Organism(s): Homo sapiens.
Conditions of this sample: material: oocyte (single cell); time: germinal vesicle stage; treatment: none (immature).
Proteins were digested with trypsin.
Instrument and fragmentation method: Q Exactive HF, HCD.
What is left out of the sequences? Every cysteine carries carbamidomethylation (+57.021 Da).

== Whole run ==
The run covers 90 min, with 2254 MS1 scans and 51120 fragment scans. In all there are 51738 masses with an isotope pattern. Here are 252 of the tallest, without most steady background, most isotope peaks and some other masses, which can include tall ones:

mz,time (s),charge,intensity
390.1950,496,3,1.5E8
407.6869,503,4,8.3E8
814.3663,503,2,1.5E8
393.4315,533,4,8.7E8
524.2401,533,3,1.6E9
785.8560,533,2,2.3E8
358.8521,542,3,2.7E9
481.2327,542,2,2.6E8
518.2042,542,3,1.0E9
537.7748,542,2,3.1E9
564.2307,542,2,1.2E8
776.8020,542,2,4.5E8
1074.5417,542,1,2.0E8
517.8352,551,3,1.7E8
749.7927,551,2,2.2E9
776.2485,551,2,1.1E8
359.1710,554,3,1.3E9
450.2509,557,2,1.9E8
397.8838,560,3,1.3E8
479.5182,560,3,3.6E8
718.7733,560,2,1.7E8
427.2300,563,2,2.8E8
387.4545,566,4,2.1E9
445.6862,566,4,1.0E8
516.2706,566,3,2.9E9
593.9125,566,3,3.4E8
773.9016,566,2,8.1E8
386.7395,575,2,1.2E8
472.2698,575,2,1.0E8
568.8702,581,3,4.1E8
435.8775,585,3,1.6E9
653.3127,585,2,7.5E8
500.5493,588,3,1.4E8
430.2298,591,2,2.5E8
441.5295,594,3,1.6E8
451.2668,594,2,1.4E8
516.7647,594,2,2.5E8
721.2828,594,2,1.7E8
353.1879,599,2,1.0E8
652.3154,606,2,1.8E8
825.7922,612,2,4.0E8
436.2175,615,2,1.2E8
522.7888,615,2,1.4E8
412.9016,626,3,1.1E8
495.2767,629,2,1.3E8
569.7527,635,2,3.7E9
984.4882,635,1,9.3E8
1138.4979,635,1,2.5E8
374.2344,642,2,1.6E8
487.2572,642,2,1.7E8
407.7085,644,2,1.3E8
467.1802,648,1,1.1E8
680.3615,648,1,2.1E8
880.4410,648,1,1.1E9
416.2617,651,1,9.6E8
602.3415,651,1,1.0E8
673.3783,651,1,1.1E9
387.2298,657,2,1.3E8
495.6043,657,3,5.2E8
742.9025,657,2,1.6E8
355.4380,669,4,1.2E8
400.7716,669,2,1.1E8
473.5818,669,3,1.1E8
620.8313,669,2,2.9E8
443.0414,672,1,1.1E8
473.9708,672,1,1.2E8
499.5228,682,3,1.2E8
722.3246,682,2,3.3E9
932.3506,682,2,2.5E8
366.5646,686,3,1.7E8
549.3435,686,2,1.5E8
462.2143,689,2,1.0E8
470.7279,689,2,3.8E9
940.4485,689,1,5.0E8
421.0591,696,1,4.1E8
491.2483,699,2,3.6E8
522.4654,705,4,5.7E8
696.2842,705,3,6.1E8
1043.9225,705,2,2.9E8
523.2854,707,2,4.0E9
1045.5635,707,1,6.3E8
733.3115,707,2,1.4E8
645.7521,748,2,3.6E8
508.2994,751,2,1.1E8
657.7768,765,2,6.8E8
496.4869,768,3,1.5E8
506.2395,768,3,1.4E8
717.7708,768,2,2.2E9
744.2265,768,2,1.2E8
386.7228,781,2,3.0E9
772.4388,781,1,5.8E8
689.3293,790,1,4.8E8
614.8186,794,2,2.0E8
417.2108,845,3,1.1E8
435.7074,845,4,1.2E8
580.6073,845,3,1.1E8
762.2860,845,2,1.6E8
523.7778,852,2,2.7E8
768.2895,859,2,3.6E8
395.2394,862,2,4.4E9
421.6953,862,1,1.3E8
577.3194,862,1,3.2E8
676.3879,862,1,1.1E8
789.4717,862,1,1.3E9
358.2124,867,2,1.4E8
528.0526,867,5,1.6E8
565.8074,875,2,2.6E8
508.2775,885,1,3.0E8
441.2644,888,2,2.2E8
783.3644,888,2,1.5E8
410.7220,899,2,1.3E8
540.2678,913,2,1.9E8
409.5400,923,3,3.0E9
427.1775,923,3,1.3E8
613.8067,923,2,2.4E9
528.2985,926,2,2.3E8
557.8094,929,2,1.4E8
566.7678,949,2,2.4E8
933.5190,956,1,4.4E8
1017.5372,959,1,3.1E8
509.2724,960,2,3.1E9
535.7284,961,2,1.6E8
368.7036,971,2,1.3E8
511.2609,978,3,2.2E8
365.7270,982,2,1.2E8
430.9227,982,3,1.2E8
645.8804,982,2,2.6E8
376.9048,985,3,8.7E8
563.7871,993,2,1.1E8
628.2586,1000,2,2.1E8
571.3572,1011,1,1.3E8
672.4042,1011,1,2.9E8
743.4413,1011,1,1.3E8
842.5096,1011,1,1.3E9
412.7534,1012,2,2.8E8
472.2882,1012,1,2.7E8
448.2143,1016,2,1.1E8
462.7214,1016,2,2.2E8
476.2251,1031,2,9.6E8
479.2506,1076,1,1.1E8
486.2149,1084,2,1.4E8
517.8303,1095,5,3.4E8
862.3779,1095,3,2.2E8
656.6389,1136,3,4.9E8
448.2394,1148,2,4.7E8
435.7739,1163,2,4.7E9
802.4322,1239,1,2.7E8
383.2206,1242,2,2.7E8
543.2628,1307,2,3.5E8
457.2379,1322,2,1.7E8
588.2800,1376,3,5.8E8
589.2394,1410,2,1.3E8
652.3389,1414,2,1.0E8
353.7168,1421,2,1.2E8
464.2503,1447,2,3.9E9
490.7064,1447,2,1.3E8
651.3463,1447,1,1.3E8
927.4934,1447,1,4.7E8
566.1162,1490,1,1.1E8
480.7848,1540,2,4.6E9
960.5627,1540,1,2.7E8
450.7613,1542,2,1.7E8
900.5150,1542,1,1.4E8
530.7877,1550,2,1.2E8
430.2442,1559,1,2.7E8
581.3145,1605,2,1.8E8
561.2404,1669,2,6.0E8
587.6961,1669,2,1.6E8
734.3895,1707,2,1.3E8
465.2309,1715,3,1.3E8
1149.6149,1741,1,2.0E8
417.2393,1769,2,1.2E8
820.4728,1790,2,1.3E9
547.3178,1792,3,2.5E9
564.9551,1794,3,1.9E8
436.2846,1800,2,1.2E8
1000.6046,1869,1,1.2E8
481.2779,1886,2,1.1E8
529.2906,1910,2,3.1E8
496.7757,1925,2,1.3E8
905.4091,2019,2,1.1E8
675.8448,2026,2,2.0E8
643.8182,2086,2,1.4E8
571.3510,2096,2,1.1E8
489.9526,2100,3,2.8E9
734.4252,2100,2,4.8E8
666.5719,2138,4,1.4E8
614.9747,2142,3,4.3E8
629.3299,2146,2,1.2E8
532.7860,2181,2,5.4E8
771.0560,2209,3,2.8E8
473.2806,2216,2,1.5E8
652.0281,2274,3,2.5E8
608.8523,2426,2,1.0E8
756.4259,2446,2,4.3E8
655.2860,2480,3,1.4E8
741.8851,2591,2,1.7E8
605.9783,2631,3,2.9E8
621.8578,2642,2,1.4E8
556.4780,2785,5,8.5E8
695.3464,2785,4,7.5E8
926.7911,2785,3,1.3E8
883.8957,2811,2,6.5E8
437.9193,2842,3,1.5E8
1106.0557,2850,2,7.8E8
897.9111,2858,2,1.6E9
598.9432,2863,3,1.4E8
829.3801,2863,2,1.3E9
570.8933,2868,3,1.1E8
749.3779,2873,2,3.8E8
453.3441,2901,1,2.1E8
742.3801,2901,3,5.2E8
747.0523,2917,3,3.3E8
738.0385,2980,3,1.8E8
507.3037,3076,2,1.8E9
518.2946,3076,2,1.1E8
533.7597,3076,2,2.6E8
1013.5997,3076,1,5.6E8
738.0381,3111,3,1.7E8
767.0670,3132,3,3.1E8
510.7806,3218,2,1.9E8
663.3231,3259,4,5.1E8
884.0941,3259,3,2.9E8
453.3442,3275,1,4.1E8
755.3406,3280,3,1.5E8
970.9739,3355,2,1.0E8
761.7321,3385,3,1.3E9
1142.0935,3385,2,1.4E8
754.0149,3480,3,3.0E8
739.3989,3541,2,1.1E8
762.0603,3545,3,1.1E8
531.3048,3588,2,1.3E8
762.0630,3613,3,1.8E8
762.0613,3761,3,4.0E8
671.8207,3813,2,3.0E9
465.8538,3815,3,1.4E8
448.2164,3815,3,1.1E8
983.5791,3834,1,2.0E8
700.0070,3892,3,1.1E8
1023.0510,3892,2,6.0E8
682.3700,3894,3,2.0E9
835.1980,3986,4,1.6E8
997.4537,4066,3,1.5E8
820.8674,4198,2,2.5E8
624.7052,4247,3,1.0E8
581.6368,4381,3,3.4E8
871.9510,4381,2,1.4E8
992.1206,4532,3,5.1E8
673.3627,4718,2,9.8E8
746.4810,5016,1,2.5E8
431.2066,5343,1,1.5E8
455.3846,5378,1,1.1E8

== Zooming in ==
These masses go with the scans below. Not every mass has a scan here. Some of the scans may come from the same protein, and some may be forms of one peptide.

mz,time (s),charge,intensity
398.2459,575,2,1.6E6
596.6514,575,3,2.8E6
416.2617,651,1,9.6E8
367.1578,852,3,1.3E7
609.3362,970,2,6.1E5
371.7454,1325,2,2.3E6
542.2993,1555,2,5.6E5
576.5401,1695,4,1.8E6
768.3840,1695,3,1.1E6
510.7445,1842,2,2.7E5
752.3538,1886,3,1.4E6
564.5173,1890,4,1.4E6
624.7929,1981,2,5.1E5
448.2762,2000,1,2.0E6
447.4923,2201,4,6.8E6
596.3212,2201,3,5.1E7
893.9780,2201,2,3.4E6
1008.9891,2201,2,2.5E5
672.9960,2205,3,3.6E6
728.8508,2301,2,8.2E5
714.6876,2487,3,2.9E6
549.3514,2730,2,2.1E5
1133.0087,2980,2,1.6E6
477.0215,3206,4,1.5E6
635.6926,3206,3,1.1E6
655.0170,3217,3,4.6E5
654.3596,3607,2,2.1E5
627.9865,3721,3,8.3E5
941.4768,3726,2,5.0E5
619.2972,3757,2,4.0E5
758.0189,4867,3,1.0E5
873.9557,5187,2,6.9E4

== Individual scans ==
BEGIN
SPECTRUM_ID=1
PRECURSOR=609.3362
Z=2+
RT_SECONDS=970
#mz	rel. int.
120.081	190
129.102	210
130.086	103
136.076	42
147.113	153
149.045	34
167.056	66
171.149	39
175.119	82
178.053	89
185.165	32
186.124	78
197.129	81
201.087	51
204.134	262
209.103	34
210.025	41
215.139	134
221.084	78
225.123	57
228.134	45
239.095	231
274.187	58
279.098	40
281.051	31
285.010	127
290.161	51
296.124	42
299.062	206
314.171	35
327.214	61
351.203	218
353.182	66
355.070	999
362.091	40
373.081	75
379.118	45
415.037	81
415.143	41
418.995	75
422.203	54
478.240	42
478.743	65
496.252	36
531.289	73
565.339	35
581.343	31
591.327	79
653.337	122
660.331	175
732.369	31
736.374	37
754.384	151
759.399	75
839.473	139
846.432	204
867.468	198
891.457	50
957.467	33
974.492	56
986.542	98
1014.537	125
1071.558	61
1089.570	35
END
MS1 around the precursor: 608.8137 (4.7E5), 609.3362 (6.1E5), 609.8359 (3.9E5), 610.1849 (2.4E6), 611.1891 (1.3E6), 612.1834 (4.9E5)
Top hit: VARPGGDTIFGK
Conf.: 0.99
Source protein: Adenosine 5'-monophosphoramidase HINT1 (HINT1, P49773)
Interpreted peaks: 204.134 -> y2; 351.203 -> y3; 129.102 -> y1-H2O; 867.468 -> b9; 120.081 -> F immonium; 147.113 -> y1; 754.384 -> b8; 839.473 -> a9; 1014.537 -> b10; 653.337 -> b7; 130.086 -> y1-NH3; 986.542 -> a10; 186.124 -> y2-H2O; 327.214 -> b3; 1071.558 -> b11; 891.457 -> y9; 736.374 -> b8-H2O; 565.339 -> y5

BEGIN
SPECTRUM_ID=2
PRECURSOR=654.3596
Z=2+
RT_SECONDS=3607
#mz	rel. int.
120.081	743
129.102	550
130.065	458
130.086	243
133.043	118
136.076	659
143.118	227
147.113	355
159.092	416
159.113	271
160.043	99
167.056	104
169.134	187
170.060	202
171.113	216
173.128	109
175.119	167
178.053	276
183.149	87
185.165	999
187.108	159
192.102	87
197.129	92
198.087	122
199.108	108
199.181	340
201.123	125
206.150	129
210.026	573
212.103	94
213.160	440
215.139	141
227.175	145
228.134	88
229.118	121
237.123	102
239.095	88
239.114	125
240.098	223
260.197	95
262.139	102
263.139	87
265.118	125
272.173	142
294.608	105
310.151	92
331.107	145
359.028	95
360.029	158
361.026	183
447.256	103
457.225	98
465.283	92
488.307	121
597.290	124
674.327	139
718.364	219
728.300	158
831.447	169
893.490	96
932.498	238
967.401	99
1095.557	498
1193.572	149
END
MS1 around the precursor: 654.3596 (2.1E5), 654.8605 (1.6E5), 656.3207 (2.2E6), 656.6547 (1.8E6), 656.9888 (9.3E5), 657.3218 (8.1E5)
Top hit: LVYTIDDLIDK
Conf.: 0.99
Source protein: Palmitoyl-protein thioesterase ABHD10, mitochondrial (ABHD10, Q9NUJ1)
Interpreted peaks: 185.165 -> a2; 136.076 -> Y immonium; 129.102 -> y1-H2O; 1095.557 -> y9; 213.160 -> b2; 147.113 -> y1; 130.086 -> y1-NH3; 932.498 -> y8; 718.364 -> y6; 831.447 -> y7; 488.307 -> y4; 262.139 -> y2

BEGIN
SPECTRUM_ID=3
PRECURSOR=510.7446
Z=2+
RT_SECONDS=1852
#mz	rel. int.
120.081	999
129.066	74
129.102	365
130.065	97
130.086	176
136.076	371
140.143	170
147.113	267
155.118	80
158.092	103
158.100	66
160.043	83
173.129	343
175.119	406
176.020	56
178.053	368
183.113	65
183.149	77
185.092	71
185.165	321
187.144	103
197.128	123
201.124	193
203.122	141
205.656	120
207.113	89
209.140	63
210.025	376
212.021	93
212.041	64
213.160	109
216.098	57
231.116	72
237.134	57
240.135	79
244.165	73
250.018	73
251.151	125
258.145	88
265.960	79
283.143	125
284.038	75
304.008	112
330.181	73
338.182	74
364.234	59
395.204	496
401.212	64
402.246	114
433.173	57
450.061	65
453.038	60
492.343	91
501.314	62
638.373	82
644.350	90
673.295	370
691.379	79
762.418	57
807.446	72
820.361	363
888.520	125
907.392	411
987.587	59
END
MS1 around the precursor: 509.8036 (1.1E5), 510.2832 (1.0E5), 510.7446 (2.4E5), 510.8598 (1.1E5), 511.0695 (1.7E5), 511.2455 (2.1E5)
Top hit: LSFYDGYR
Conf.: 0.99
Source protein: 6-phosphogluconate dehydrogenase, decarboxylating (PGD, P52209)
Interpreted peaks: 120.081 -> F immonium; 395.204 -> y3; 907.392 -> y7; 175.119 -> y1; 136.076 -> Y immonium; 673.295 -> y5; 820.361 -> y6; 173.129 -> a2; 201.124 -> b2; 158.092 -> y1-NH3; 338.182 -> y2; 330.181 -> b3-H2O; 183.113 -> b2-H2O

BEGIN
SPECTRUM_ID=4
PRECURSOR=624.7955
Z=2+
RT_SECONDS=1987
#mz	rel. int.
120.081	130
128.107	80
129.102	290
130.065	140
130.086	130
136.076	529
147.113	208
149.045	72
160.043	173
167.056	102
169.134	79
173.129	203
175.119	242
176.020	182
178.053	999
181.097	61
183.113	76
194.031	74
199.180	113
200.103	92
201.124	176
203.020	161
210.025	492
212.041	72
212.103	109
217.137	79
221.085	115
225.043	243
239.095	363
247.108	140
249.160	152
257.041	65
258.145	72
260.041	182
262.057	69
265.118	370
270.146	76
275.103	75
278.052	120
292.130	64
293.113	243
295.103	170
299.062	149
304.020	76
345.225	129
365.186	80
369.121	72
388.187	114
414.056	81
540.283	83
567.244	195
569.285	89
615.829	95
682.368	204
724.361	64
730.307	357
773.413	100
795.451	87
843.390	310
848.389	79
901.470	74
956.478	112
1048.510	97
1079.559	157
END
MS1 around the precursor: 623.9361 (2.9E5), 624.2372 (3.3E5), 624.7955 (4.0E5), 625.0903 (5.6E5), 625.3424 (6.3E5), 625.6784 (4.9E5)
Top hit: EYILYSDSMK
Conf.: 0.99
Source protein: Sorting nexin-30 (SNX30, Q5VWJ9)
Interpreted peaks: 136.076 -> Y immonium; 265.118 -> a2; 730.307 -> y6; 843.390 -> y7; 129.102 -> y1-H2O; 293.113 -> b2; 147.113 -> y1; 567.244 -> y5; 130.086 -> y1-NH3; 388.187 -> b3-H2O; 956.478 -> y8; 365.186 -> y3; 275.103 -> b2-H2O
Probable second peptide in the scan: REPWLLPSQHNDIIR/3 at m/z 625.34, with 175.119 -> y1; 569.285 -> b4; 682.368 -> b5; 795.451 -> b6; 1079.559 -> y9

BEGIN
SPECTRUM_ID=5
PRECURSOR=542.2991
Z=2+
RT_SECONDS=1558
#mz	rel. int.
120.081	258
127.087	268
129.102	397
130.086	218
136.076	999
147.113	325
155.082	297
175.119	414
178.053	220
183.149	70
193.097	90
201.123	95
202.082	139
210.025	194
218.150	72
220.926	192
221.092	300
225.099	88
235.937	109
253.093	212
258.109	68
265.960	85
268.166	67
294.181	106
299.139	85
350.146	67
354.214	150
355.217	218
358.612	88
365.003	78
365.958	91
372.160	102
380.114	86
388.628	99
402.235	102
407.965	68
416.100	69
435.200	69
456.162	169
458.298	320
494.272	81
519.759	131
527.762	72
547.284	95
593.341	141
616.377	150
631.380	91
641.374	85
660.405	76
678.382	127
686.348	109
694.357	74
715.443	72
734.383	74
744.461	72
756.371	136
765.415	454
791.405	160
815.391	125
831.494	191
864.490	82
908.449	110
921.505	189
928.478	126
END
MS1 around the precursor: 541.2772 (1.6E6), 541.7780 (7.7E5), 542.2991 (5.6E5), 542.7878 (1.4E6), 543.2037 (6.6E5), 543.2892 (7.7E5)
Top hit: DHSIIETLR
Conf.: 0.60
Source protein: Heat shock protein HSP 90-alpha (HSP90AA1, P07900), if the peptide is right
Interpreted peaks: 175.119 -> y1; 253.093 -> b2; 831.494 -> y7; 631.380 -> y5; 225.099 -> a2; 744.461 -> y6; 435.200 -> b4-H2O

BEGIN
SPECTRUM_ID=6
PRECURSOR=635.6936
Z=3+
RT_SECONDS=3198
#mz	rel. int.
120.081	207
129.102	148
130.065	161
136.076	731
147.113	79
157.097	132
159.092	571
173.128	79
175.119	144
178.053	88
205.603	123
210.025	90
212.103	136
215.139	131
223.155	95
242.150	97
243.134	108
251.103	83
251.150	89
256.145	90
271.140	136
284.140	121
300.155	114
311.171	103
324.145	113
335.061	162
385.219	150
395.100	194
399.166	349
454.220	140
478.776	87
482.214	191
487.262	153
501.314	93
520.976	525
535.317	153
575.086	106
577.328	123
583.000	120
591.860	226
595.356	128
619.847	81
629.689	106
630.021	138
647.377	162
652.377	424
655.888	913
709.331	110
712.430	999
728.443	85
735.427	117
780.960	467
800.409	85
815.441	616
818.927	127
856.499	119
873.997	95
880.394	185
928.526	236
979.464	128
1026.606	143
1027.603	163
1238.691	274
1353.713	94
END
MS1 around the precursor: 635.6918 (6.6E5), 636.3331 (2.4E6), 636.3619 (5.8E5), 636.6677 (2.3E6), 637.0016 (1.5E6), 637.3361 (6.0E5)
Top hit: GTWHIQILGFPLRPNR
Conf.: 0.99
Source protein: Bone morphogenetic protein 15 (BMP15, O95972)
Interpreted peaks: 712.430 -> y12^2; 655.888 -> y11^2; 159.092 -> W immonium; 520.976 -> y13^3; 780.960 -> y13^2; 591.860 -> y10^2; 120.081 -> F immonium; 482.214 -> b4; 647.377 -> y11-NH3^2; 535.317 -> y9^2; 175.119 -> y1; 454.220 -> a4; 630.021 -> p-NH3^3; 583.000 -> y14^3; 735.427 -> y6-NH3; 629.689 -> p-H2O^3; 873.997 -> y14^2; 478.776 -> y8^2
Probable second peptide in the scan: VGNPWDPNVLYGPLHTK/3 at m/z 636.33, with 147.113 -> y1; 157.097 -> b2; 271.140 -> b3; 385.219 -> y3; 595.356 -> y5; 652.377 -> y6; 815.441 -> y7; 880.394 -> b8; 928.526 -> y8; 979.464 -> b9; 1238.691 -> y11; 1353.713 -> y12

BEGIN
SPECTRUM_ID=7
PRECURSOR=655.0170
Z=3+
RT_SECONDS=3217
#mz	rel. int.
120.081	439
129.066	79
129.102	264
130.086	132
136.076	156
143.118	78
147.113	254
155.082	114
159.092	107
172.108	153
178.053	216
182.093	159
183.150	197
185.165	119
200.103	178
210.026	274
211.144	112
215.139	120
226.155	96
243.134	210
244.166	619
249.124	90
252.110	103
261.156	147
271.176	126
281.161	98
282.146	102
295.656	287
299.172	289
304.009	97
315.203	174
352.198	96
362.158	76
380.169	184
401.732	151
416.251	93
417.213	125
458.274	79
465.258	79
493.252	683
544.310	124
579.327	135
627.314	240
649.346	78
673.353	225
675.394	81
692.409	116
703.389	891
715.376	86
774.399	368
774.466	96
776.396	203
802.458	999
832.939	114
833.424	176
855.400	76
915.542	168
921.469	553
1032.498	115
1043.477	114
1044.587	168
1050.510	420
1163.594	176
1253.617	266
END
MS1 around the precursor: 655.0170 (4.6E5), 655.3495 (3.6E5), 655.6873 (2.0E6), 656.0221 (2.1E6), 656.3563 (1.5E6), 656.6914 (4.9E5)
Top hit: FLQSQVVIEESILQSDK
Conf.: 0.65
Source protein: Guanylate-binding protein 7 (GBP7, Q8N8V2), if the peptide is right
Interpreted peaks: 802.458 -> b7; 703.389 -> b6; 120.081 -> F immonium; 295.656 -> y5^2; 129.102 -> y1-H2O; 147.113 -> y1; 1044.587 -> b9; 915.542 -> b8; 261.156 -> b2; 130.086 -> y1-NH3; 352.198 -> y6^2; 649.346 -> p-NH3^3

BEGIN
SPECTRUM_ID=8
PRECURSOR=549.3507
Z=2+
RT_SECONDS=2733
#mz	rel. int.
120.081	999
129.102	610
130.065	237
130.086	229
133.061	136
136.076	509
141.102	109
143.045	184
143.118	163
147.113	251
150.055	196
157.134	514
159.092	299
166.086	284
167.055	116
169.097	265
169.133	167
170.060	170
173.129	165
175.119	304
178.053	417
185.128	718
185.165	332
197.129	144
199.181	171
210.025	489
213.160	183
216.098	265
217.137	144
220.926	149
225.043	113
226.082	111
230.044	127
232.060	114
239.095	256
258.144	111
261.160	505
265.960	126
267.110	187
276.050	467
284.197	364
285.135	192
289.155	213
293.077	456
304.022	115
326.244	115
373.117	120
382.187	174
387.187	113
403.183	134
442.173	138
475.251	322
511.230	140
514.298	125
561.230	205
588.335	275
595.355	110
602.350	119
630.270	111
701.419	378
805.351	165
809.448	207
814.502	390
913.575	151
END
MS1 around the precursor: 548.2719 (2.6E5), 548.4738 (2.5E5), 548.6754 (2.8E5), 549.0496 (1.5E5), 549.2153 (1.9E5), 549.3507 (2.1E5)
Top hit: ALVLLIAQEK
Conf.: 0.99
Source protein: Glutathione synthetase (GSS, P48637)
Interpreted peaks: 185.128 -> b2; 129.102 -> y1-H2O; 157.134 -> a2; 814.502 -> y7; 701.419 -> y6; 284.197 -> b3; 475.251 -> y4; 588.335 -> y5; 147.113 -> y1; 130.086 -> y1-NH3; 913.575 -> y8; 326.244 -> int(LVL); 387.187 -> y3-NH3; 258.144 -> y2-H2O

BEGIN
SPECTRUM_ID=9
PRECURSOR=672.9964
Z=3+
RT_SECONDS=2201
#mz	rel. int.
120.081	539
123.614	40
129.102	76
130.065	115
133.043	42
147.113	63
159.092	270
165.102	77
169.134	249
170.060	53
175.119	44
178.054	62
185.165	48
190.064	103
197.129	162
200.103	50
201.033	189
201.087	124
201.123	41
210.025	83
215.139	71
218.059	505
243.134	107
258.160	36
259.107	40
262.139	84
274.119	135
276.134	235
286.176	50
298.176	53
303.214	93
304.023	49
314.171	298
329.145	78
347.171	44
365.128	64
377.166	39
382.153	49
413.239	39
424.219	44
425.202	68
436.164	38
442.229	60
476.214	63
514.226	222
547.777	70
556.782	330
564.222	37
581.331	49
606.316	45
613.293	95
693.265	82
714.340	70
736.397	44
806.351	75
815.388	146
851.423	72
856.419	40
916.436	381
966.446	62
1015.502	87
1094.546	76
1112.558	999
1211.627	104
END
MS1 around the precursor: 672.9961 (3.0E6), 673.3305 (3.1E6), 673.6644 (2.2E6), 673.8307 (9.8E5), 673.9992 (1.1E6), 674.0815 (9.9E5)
Top hit: GCFQAEIVPVTTTVHDDK
Conf.: 0.99
Source protein: 3-ketoacyl-CoA thiolase, peroxisomal (ACAA1, P09110)
Interpreted peaks: 1112.558 -> y10; 120.081 -> F immonium; 218.059 -> b2; 916.436 -> y8; 556.782 -> y10^2; 314.171 -> int(AEI); 169.134 -> int(VP-CO); 276.134 -> int(FQ); 514.226 -> y4; 197.129 -> int(VP); 815.388 -> y7; 201.087 -> int(AE); 243.134 -> int(EI); 1211.627 -> y11; 190.064 -> a2; 613.293 -> y5; 1015.502 -> y9; 262.139 -> y2; 693.265 -> b6; 329.145 -> int(QAE); 1094.546 -> y10-H2O; 129.102 -> y1-H2O; 806.351 -> b7; 215.139 -> int(EI-CO); 547.777 -> y10-H2O^2; 714.340 -> y6; 365.128 -> b3; 147.113 -> y1; 476.214 -> int(FQAE); 442.229 -> int(QAEI); 298.176 -> int(PVT); 200.103 -> int(QA); 606.316 -> y11^2; 347.171 -> int(FQA); 133.043 -> C(cam) immonium; 201.123 -> int(VT); 413.239 -> int(AEIV); 377.166 -> y3; 436.164 -> int(CFQ); 564.222 -> b5

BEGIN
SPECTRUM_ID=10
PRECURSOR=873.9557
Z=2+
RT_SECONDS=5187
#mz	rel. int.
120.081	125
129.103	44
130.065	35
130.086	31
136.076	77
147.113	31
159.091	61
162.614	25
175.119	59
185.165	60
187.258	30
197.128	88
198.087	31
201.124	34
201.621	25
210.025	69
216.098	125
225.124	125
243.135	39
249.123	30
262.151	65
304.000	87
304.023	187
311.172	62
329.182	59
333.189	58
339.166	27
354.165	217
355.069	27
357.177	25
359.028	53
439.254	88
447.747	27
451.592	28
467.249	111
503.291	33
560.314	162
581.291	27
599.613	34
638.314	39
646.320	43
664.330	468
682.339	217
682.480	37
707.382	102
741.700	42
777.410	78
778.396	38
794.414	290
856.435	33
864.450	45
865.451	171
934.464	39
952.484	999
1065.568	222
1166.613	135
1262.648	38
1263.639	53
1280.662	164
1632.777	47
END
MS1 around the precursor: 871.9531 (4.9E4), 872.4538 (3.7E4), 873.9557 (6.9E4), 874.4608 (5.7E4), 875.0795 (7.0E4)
Top hit: (-17.03)-QIEINTISASFGGLASR
Conf.: 0.99
Source protein: Glutathione synthetase (GSS, P48637)
Interpreted peaks: 952.484 -> y10; 664.330 -> b6-H2O; 794.414 -> y8; 1065.568 -> y11; 682.339 -> b6; 354.165 -> b3; 865.451 -> y9; 1280.662 -> y13; 560.314 -> y6; 1166.613 -> y12; 120.081 -> F immonium; 225.124 -> b2; 216.098 -> int(NT); 467.249 -> b4; 707.382 -> y7; 439.254 -> a4; 197.128 -> a2; 777.410 -> b7-H2O; 262.151 -> y2; 311.172 -> int(INT-H2O); 329.182 -> int(INT); 175.119 -> y1; 333.189 -> y3; 1263.639 -> y13-NH3; 864.450 -> b8-H2O; 243.135 -> int(IE); 934.464 -> y10-H2O; 778.396 -> b7-NH3; 1262.648 -> y13-H2O; 201.124 -> int(IS); 503.291 -> y5; 198.087 -> int(NT-H2O); 581.291 -> b5; 339.166 -> int(EIN-H2O); 357.177 -> int(EIN)

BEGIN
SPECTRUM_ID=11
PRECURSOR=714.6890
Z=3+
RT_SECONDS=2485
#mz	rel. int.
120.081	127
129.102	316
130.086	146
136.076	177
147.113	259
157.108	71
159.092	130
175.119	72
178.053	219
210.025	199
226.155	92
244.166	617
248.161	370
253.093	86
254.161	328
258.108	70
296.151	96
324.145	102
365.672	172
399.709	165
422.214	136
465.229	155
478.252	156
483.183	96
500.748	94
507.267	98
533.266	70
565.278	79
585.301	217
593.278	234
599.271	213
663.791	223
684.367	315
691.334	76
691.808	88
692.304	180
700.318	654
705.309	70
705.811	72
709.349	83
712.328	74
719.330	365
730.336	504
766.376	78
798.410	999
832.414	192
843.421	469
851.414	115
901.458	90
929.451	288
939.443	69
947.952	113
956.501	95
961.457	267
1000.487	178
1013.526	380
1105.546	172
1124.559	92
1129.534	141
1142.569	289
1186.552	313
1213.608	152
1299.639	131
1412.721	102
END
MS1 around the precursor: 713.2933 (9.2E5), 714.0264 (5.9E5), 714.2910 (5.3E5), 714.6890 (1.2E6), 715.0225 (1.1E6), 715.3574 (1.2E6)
Top hit: ERVEAVNMAEGIIHDTETK
Conf.: 0.98
Source protein: Stress-70 protein, mitochondrial (HSPA9, P38646)
Interpreted peaks: 798.410 -> b7; 730.336 -> y6; 843.421 -> y7; 1013.526 -> y9; 248.161 -> y2; 129.102 -> y1-H2O; 684.367 -> b6; 1186.552 -> b11; 1142.569 -> y10; 929.451 -> b8; 147.113 -> y1; 593.278 -> y5; 585.301 -> b5; 1000.487 -> b9; 365.672 -> y6^2; 399.709 -> b7^2; 478.252 -> y4; 465.229 -> b8^2; 1213.608 -> y11; 130.086 -> y1-NH3; 1129.534 -> b10; 422.214 -> y7^2; 1299.639 -> b12; 947.952 -> b17^2; 1412.721 -> b13; 507.267 -> y9^2; 483.183 -> int(HDTE); 956.501 -> y8; 500.748 -> b9^2; 1124.559 -> y10-H2O; 901.458 -> a8; 253.093 -> int(HD); 712.328 -> y6-H2O; 258.108 -> int(AEG); 939.443 -> b17-NH3^2

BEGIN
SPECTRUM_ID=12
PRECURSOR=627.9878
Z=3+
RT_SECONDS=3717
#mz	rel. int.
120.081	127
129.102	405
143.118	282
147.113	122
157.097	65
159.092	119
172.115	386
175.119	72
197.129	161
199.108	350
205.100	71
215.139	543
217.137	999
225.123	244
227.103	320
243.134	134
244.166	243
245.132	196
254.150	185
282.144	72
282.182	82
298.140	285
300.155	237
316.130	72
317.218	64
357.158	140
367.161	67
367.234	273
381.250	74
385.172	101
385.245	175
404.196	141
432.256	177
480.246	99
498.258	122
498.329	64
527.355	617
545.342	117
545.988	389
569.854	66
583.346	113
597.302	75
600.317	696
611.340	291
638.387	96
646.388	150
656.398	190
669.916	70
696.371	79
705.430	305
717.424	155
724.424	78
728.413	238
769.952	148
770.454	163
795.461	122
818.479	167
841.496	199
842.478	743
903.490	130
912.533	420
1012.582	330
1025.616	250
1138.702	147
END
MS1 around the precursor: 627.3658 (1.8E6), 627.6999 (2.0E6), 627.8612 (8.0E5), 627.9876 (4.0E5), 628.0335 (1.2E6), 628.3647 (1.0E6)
Top hit: TMTQFLEQGEATLSVAR
Conf.: 0.90
Source protein: Oxaloacetate tautomerase FAHD2A, mitochondrial (FAHD2A, Q96GK7) (or a close relative)
Interpreted peaks: 432.256 -> y4; 717.424 -> y7; 646.388 -> y6; 903.490 -> y9; 120.081 -> F immonium; 545.342 -> y5; 175.119 -> y1; 316.130 -> b3-H2O; 205.100 -> a2
Probable second peptide in the scan: MLPEASLLIAIKPVCPK/3 at m/z 627.37, with 147.113 -> y1; 244.166 -> y2; 245.132 -> b2; 404.196 -> y3; 600.317 -> y5; 728.413 -> y6; 841.496 -> y7; 912.533 -> y8; 1025.616 -> y9; 1138.702 -> y10

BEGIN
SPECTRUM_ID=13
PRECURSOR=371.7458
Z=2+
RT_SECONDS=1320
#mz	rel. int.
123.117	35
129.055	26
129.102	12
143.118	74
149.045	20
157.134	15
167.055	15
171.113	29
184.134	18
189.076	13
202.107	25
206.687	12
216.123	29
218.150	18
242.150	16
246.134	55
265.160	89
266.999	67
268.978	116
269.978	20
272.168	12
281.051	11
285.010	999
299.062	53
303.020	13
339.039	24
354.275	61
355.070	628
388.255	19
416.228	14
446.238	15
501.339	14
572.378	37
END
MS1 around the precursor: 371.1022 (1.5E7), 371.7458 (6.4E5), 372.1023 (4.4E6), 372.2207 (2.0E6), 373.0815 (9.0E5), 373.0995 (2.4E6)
Top hit: GLALGIAK
Conf.: 0.90
Source protein: Glutathione synthetase (GSS, P48637)
Interpreted peaks: 143.118 -> a2; 572.378 -> y6; 171.113 -> b2; 388.255 -> y4; 218.150 -> y2; 242.150 -> b3; 501.339 -> y5; 129.102 -> y1-H2O

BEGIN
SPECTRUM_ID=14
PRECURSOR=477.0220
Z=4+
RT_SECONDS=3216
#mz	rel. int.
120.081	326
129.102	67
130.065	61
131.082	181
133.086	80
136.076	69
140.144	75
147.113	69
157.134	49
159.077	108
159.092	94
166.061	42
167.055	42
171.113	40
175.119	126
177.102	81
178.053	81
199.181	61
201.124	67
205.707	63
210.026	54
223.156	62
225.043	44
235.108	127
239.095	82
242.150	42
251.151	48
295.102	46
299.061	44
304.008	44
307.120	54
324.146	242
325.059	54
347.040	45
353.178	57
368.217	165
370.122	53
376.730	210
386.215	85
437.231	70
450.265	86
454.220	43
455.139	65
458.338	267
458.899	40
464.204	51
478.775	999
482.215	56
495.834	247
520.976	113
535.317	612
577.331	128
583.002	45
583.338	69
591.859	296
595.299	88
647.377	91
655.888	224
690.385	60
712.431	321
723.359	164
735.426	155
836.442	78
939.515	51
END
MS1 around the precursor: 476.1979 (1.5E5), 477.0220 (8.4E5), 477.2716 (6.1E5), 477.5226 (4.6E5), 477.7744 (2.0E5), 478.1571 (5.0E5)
The same neutral mass as scan 6, at another charge and at about the same time. Recurring here: that scan's y1, y8^2, y9^2, y10^2, y11^2, y12^2, y13^3 and y14^3.
Top hit: GTWHIQILGFPLRPNR
Conf.: 0.99
Source protein: Bone morphogenetic protein 15 (BMP15, O95972)
Interpreted peaks: 478.775 -> y8^2; 535.317 -> y9^2; 120.081 -> F immonium; 712.431 -> y12^2; 591.859 -> y10^2; 324.146 -> int(WH); 655.888 -> y11^2; 376.730 -> y6^2; 131.082 -> a2; 368.217 -> y6-NH3^2; 723.359 -> b6; 735.426 -> y6-NH3; 175.119 -> y1; 520.976 -> y13^3; 159.077 -> b2; 159.092 -> W immonium; 647.377 -> y11-NH3^2; 595.299 -> b5; 450.265 -> y7^2; 386.215 -> y3; 836.442 -> b7; 437.231 -> int(WHI); 583.338 -> y14^3 13C; 223.156 -> int(HI-CO); 353.178 -> b6-H2O^2; 482.215 -> b4; 464.204 -> b4-H2O; 939.515 -> y8-NH3; 251.151 -> int(HI); 583.002 -> y14^3; 454.220 -> a4; 242.150 -> int(IQ); 171.113 -> int(LG)

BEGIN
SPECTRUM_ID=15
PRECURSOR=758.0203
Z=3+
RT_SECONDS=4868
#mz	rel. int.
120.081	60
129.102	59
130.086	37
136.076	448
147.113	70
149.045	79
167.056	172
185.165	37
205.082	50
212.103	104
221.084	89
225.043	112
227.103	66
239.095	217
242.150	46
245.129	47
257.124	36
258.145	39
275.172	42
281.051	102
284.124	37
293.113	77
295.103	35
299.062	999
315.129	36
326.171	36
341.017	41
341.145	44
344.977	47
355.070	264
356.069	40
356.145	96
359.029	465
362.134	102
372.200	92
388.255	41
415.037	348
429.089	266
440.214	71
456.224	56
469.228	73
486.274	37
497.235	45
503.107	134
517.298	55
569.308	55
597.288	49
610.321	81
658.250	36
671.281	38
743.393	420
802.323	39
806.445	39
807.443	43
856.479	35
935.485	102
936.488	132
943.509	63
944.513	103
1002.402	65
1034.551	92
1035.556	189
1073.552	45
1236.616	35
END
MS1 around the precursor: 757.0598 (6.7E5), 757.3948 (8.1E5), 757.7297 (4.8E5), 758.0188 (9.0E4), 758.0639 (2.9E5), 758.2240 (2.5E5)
Top hit: ICPQDGMEAIPNPFIQQQDA
Conf.: 0.60
Source protein: U6 snRNA-associated Sm-like protein LSm7 (LSM7, Q9UK45), if the peptide is right
Interpreted peaks: 1002.402 -> b9; 120.081 -> F immonium; 205.082 -> y2; 802.323 -> b7; 671.281 -> b6; 315.129 -> y3-H2O

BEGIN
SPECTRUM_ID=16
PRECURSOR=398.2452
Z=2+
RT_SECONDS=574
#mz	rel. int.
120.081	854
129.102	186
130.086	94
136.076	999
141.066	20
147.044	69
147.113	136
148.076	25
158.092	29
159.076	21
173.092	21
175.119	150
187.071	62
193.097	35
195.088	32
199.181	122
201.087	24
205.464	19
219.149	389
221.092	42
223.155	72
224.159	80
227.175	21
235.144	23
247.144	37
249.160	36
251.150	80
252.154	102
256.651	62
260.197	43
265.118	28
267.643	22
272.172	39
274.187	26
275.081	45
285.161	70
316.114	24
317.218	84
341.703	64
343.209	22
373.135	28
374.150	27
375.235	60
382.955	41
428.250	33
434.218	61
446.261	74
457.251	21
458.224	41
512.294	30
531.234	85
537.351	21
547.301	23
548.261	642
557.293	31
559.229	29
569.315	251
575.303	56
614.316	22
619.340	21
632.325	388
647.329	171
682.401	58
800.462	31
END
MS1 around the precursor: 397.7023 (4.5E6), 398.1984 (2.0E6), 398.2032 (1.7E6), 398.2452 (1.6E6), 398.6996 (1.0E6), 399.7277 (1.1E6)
Top hit: LLGHSLR
Conf.: 0.90
Source protein: Bone morphogenetic protein 15 (BMP15, O95972)
Interpreted peaks: 569.315 -> y5; 175.119 -> y1; 199.181 -> a2; 285.161 -> y5^2; 341.703 -> y6^2; 256.651 -> y4^2; 375.235 -> y3; 682.401 -> y6; 512.294 -> y4; 158.092 -> y1-NH3; 227.175 -> b2

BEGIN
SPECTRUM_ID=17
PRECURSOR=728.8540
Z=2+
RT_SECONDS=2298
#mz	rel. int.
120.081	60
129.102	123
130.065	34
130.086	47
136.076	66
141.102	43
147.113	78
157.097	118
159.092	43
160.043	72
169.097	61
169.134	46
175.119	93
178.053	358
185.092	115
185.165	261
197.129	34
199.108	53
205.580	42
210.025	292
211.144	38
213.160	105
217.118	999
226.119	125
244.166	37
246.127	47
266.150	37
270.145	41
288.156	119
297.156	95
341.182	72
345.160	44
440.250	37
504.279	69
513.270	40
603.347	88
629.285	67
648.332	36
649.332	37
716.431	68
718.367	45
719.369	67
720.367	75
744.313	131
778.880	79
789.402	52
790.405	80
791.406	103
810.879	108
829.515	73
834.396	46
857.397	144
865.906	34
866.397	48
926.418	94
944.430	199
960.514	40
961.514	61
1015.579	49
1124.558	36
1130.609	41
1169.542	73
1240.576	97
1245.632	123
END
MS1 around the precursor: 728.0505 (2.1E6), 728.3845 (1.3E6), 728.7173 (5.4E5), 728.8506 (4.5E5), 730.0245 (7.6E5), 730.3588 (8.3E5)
Top hit: CLAFHDISPQAPT
Conf.: 0.99
Source protein: Adenosine 5'-monophosphoramidase HINT1 (HINT1, P49773)
Interpreted peaks: 217.118 -> y2; 944.430 -> b8; 857.397 -> b7; 744.313 -> b6; 288.156 -> y3; 1240.576 -> b11; 297.156 -> int(PQA); 926.418 -> b8-H2O; 1169.542 -> b10; 629.285 -> b5; 120.081 -> F immonium; 199.108 -> y2-H2O; 246.127 -> a2; 345.160 -> b3; 270.145 -> y3-H2O; 513.270 -> y5

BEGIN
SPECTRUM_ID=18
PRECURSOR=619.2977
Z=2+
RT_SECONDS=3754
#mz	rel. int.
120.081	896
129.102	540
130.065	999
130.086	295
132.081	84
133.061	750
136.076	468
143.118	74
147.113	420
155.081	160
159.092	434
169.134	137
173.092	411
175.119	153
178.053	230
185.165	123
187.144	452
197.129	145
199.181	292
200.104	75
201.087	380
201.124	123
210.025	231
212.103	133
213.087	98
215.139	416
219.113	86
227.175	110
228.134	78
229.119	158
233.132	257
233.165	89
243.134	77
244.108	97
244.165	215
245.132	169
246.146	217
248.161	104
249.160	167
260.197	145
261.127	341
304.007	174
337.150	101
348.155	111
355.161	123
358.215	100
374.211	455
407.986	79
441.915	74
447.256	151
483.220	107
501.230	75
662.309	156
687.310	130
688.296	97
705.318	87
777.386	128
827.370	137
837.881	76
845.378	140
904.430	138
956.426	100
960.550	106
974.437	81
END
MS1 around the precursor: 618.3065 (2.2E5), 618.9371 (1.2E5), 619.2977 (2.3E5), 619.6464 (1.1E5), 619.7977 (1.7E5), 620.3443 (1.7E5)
Top hit: QAATEFGWTLN
Conf.: 0.99
Source protein: 6-phosphogluconate dehydrogenase, decarboxylating (PGD, P52209)
Interpreted peaks: 120.081 -> F immonium; 133.061 -> y1; 159.092 -> W immonium; 246.146 -> y2; 229.119 -> y2-NH3; 687.310 -> b7-H2O; 355.161 -> b4-NH3; 483.220 -> b5-H2O; 688.296 -> b7-NH3; 705.318 -> b7; 974.437 -> b9-H2O; 228.134 -> y2-H2O; 200.104 -> b2; 501.230 -> b5

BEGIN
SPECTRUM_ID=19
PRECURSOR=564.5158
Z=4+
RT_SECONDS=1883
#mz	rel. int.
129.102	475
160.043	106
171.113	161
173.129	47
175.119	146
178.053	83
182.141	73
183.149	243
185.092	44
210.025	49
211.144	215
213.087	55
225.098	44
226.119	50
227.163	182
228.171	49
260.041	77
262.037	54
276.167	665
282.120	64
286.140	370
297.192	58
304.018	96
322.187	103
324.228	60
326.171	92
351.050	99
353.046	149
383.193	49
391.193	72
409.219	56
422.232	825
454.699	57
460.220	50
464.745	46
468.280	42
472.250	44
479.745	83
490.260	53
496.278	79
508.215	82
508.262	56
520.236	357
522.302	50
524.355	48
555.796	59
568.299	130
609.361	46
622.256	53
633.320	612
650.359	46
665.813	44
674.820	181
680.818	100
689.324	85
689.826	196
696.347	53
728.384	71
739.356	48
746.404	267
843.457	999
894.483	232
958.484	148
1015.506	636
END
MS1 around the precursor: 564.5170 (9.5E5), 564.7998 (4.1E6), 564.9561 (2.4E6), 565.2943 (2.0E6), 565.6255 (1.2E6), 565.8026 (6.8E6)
Top hit: HSGPENNQCSLHPFQISFR
Conf.: 0.90
Source protein: Bone morphogenetic protein 15 (BMP15, O95972)
Interpreted peaks: 894.483 -> y7; 175.119 -> y1; 322.187 -> y2; 508.215 -> b5; 282.120 -> b3; 409.219 -> y3; 622.256 -> b6; 696.347 -> y11^2; 522.302 -> y4; 650.359 -> y5; 225.098 -> b2
Probable second peptide in the scan: IGDPLLEDTR/2 at m/z 564.80, with 171.113 -> b2; 276.167 -> y2; 286.140 -> b3; 383.193 -> b4; 391.193 -> y3; 496.278 -> b5; 520.236 -> y4; 609.361 -> b6; 633.320 -> y5; 746.404 -> y6; 843.457 -> y7; 958.484 -> y8; 1015.506 -> y9

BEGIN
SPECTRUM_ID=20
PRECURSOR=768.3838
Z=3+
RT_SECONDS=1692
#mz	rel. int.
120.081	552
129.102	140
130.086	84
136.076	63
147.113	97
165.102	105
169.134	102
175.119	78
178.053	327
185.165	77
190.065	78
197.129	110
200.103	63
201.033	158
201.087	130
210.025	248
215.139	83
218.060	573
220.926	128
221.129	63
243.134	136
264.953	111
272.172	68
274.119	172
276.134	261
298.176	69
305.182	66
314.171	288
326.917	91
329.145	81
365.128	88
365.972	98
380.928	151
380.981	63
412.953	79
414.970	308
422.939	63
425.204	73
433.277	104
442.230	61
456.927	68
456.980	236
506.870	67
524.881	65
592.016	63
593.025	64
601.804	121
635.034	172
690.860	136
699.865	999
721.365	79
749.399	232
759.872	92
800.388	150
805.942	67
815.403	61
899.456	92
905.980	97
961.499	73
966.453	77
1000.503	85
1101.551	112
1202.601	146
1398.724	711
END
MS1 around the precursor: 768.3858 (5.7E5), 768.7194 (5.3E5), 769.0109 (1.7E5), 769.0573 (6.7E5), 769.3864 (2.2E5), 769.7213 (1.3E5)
Relative to scan 9, the neutral mass is about 286.16 Da heavier. Shared peaks include scan 9's b2, b3 and y1. Shifted by that mass, divided by the ion's charge: scan 9's y4 to 800.388 (y7 here), y5 to 899.456 (y8 here), y6 to 1000.503 (y9 here), y10 to 1398.724 (y13 here), y10^2 to 699.865 (y13^2 here).
Top hit: GCFQAEIVPVTTTVHDDKGTK
Conf.: 0.99
Source protein: 3-ketoacyl-CoA thiolase, peroxisomal (ACAA1, P09110)
Interpreted peaks: 699.865 -> y13^2; 1398.724 -> y13; 218.060 -> b2; 120.081 -> F immonium; 314.171 -> int(AEI); 276.134 -> int(FQ); 749.399 -> y14^2; 800.388 -> y7; 129.102 -> y1-H2O; 690.860 -> y13-H2O^2; 243.134 -> int(EI); 201.087 -> int(AE); 601.804 -> y11^2; 197.129 -> int(VP); 433.277 -> y4; 169.134 -> int(VP-CO); 905.980 -> y17^2; 147.113 -> y1; 899.456 -> y8; 365.128 -> b3; 1000.503 -> y9; 130.086 -> y1-NH3; 215.139 -> int(EI-CO); 329.145 -> int(QAE); 190.065 -> a2; 961.499 -> y18-NH3^2; 298.176 -> int(PVT); 805.942 -> y15^2; 305.182 -> y3; 200.103 -> int(QA); 442.230 -> int(QAEI)

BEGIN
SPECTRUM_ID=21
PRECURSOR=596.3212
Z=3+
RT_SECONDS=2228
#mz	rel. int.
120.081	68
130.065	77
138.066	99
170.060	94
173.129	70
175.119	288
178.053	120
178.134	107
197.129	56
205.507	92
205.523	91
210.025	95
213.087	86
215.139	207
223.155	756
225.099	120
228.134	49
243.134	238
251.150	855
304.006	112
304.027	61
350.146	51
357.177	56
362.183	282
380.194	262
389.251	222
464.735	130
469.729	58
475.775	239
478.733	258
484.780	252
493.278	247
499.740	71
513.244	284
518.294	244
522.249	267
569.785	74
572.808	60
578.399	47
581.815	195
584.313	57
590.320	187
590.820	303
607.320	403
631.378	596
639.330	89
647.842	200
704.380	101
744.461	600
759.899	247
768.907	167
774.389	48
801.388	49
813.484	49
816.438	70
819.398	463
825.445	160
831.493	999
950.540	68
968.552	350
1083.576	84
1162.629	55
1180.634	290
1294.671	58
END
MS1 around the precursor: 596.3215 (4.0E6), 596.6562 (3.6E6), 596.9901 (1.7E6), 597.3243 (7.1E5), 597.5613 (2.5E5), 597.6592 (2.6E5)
Top hit: HLEINPDHSIIETLR
Conf.: 0.99
Source protein: Heat shock protein HSP 90-alpha (HSP90AA1, P07900)
Interpreted peaks: 831.493 -> y7; 251.150 -> b2; 223.155 -> a2; 744.461 -> y6; 631.378 -> y5; 819.398 -> b7; 607.320 -> b5; 968.552 -> y8; 590.820 -> y10^2; 1180.634 -> y10; 175.119 -> y1; 513.244 -> b9-H2O^2; 362.183 -> b3-H2O; 522.249 -> b9^2; 380.194 -> b3; 478.733 -> b8^2; 484.780 -> y8^2; 493.278 -> b4; 759.899 -> y13-H2O^2; 518.294 -> y4; 475.775 -> y8-H2O^2; 243.134 -> int(LE); 389.251 -> y3; 215.139 -> int(TL); 647.842 -> y11^2; 581.815 -> y10-H2O^2; 590.320 -> p-H2O^3; 768.907 -> y13^2; 825.445 -> y14^2; 225.099 -> int(HS); 639.330 -> y11-NH3^2; 213.087 -> int(PD); 1083.576 -> y9; 569.785 -> b10-H2O^2; 816.438 -> y14-H2O^2; 950.540 -> y8-H2O; 1294.671 -> y11; 469.729 -> b8-H2O^2; 197.129 -> int(TL-H2O); 357.177 -> int(EIN); 1162.629 -> y10-H2O; 350.146 -> int(PDH); 801.388 -> b7-H2O; 813.484 -> y7-H2O; 228.134 -> int(IN)

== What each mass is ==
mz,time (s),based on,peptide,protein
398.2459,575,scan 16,LLGHSLR,BMP15
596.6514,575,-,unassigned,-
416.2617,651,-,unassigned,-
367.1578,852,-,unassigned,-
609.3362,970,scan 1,VARPGGDTIFGK,HINT1
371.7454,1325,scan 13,GLALGIAK,GSS
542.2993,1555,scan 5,DHSIIETLR (uncertain),"HSP90AA1, if the peptide is right"
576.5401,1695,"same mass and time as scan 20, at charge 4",GCFQAEIVPVTTTVHDDKGTK,ACAA1
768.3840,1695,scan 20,GCFQAEIVPVTTTVHDDKGTK,ACAA1
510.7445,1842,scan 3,LSFYDGYR,PGD
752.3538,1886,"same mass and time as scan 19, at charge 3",HSGPENNQCSLHPFQISFR,BMP15
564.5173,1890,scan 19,HSGPENNQCSLHPFQISFR,BMP15
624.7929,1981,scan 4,EYILYSDSMK,SNX30
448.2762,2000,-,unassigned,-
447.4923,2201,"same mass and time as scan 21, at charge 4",HLEINPDHSIIETLR,HSP90AA1
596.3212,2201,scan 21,HLEINPDHSIIETLR,HSP90AA1
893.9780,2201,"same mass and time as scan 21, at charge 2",HLEINPDHSIIETLR,HSP90AA1
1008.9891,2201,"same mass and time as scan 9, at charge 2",GCFQAEIVPVTTTVHDDK,ACAA1
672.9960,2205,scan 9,GCFQAEIVPVTTTVHDDK,ACAA1
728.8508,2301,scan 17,CLAFHDISPQAPT,HINT1
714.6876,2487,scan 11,ERVEAVNMAEGIIHDTETK,HSPA9
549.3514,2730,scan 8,ALVLLIAQEK,GSS
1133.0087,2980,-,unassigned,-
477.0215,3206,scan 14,GTWHIQILGFPLRPNR,BMP15
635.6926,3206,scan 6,GTWHIQILGFPLRPNR,BMP15
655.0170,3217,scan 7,FLQSQVVIEESILQSDK (uncertain),"GBP7, if the peptide is right"
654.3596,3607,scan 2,LVYTIDDLIDK,ABHD10
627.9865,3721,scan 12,TMTQFLEQGEATLSVAR,FAHD2A (or a close relative)
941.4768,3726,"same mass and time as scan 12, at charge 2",TMTQFLEQGEATLSVAR,FAHD2A (or a close relative)
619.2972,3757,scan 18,QAATEFGWTLN,PGD
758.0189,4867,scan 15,ICPQDGMEAIPNPFIQQQDA (uncertain),"LSM7, if the peptide is right"
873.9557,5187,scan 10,(-17.03)-QIEINTISASFGGLASR,GSS

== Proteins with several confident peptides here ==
- Scans 1 and 17: 2 peptides of Adenosine 5'-monophosphoramidase HINT1 (HINT1, P49773). These scans cover residues 10-21 and 38-50 of its 126 residues.
- Scans 3 and 18: 2 peptides of 6-phosphogluconate dehydrogenase, decarboxylating (PGD, P52209). These scans cover residues 344-354 and 427-434 of its 483 residues.
- Scans 6, 14, 16 and 19: 3 peptides of Bone morphogenetic protein 15 (BMP15, O95972). These scans cover residues 62-68, 110-125 and 283-301 of its 392 residues.
- Scans 8, 10 and 13: 3 peptides of Glutathione synthetase (GSS, P48637). These scans cover residues 142-158, 187-194 and 204-213 of its 474 residues.
- Scans 9 and 20: 2 peptides of 3-ketoacyl-CoA thiolase, peroxisomal (ACAA1, P09110). These scans cover residues 217-237 of its 424 residues.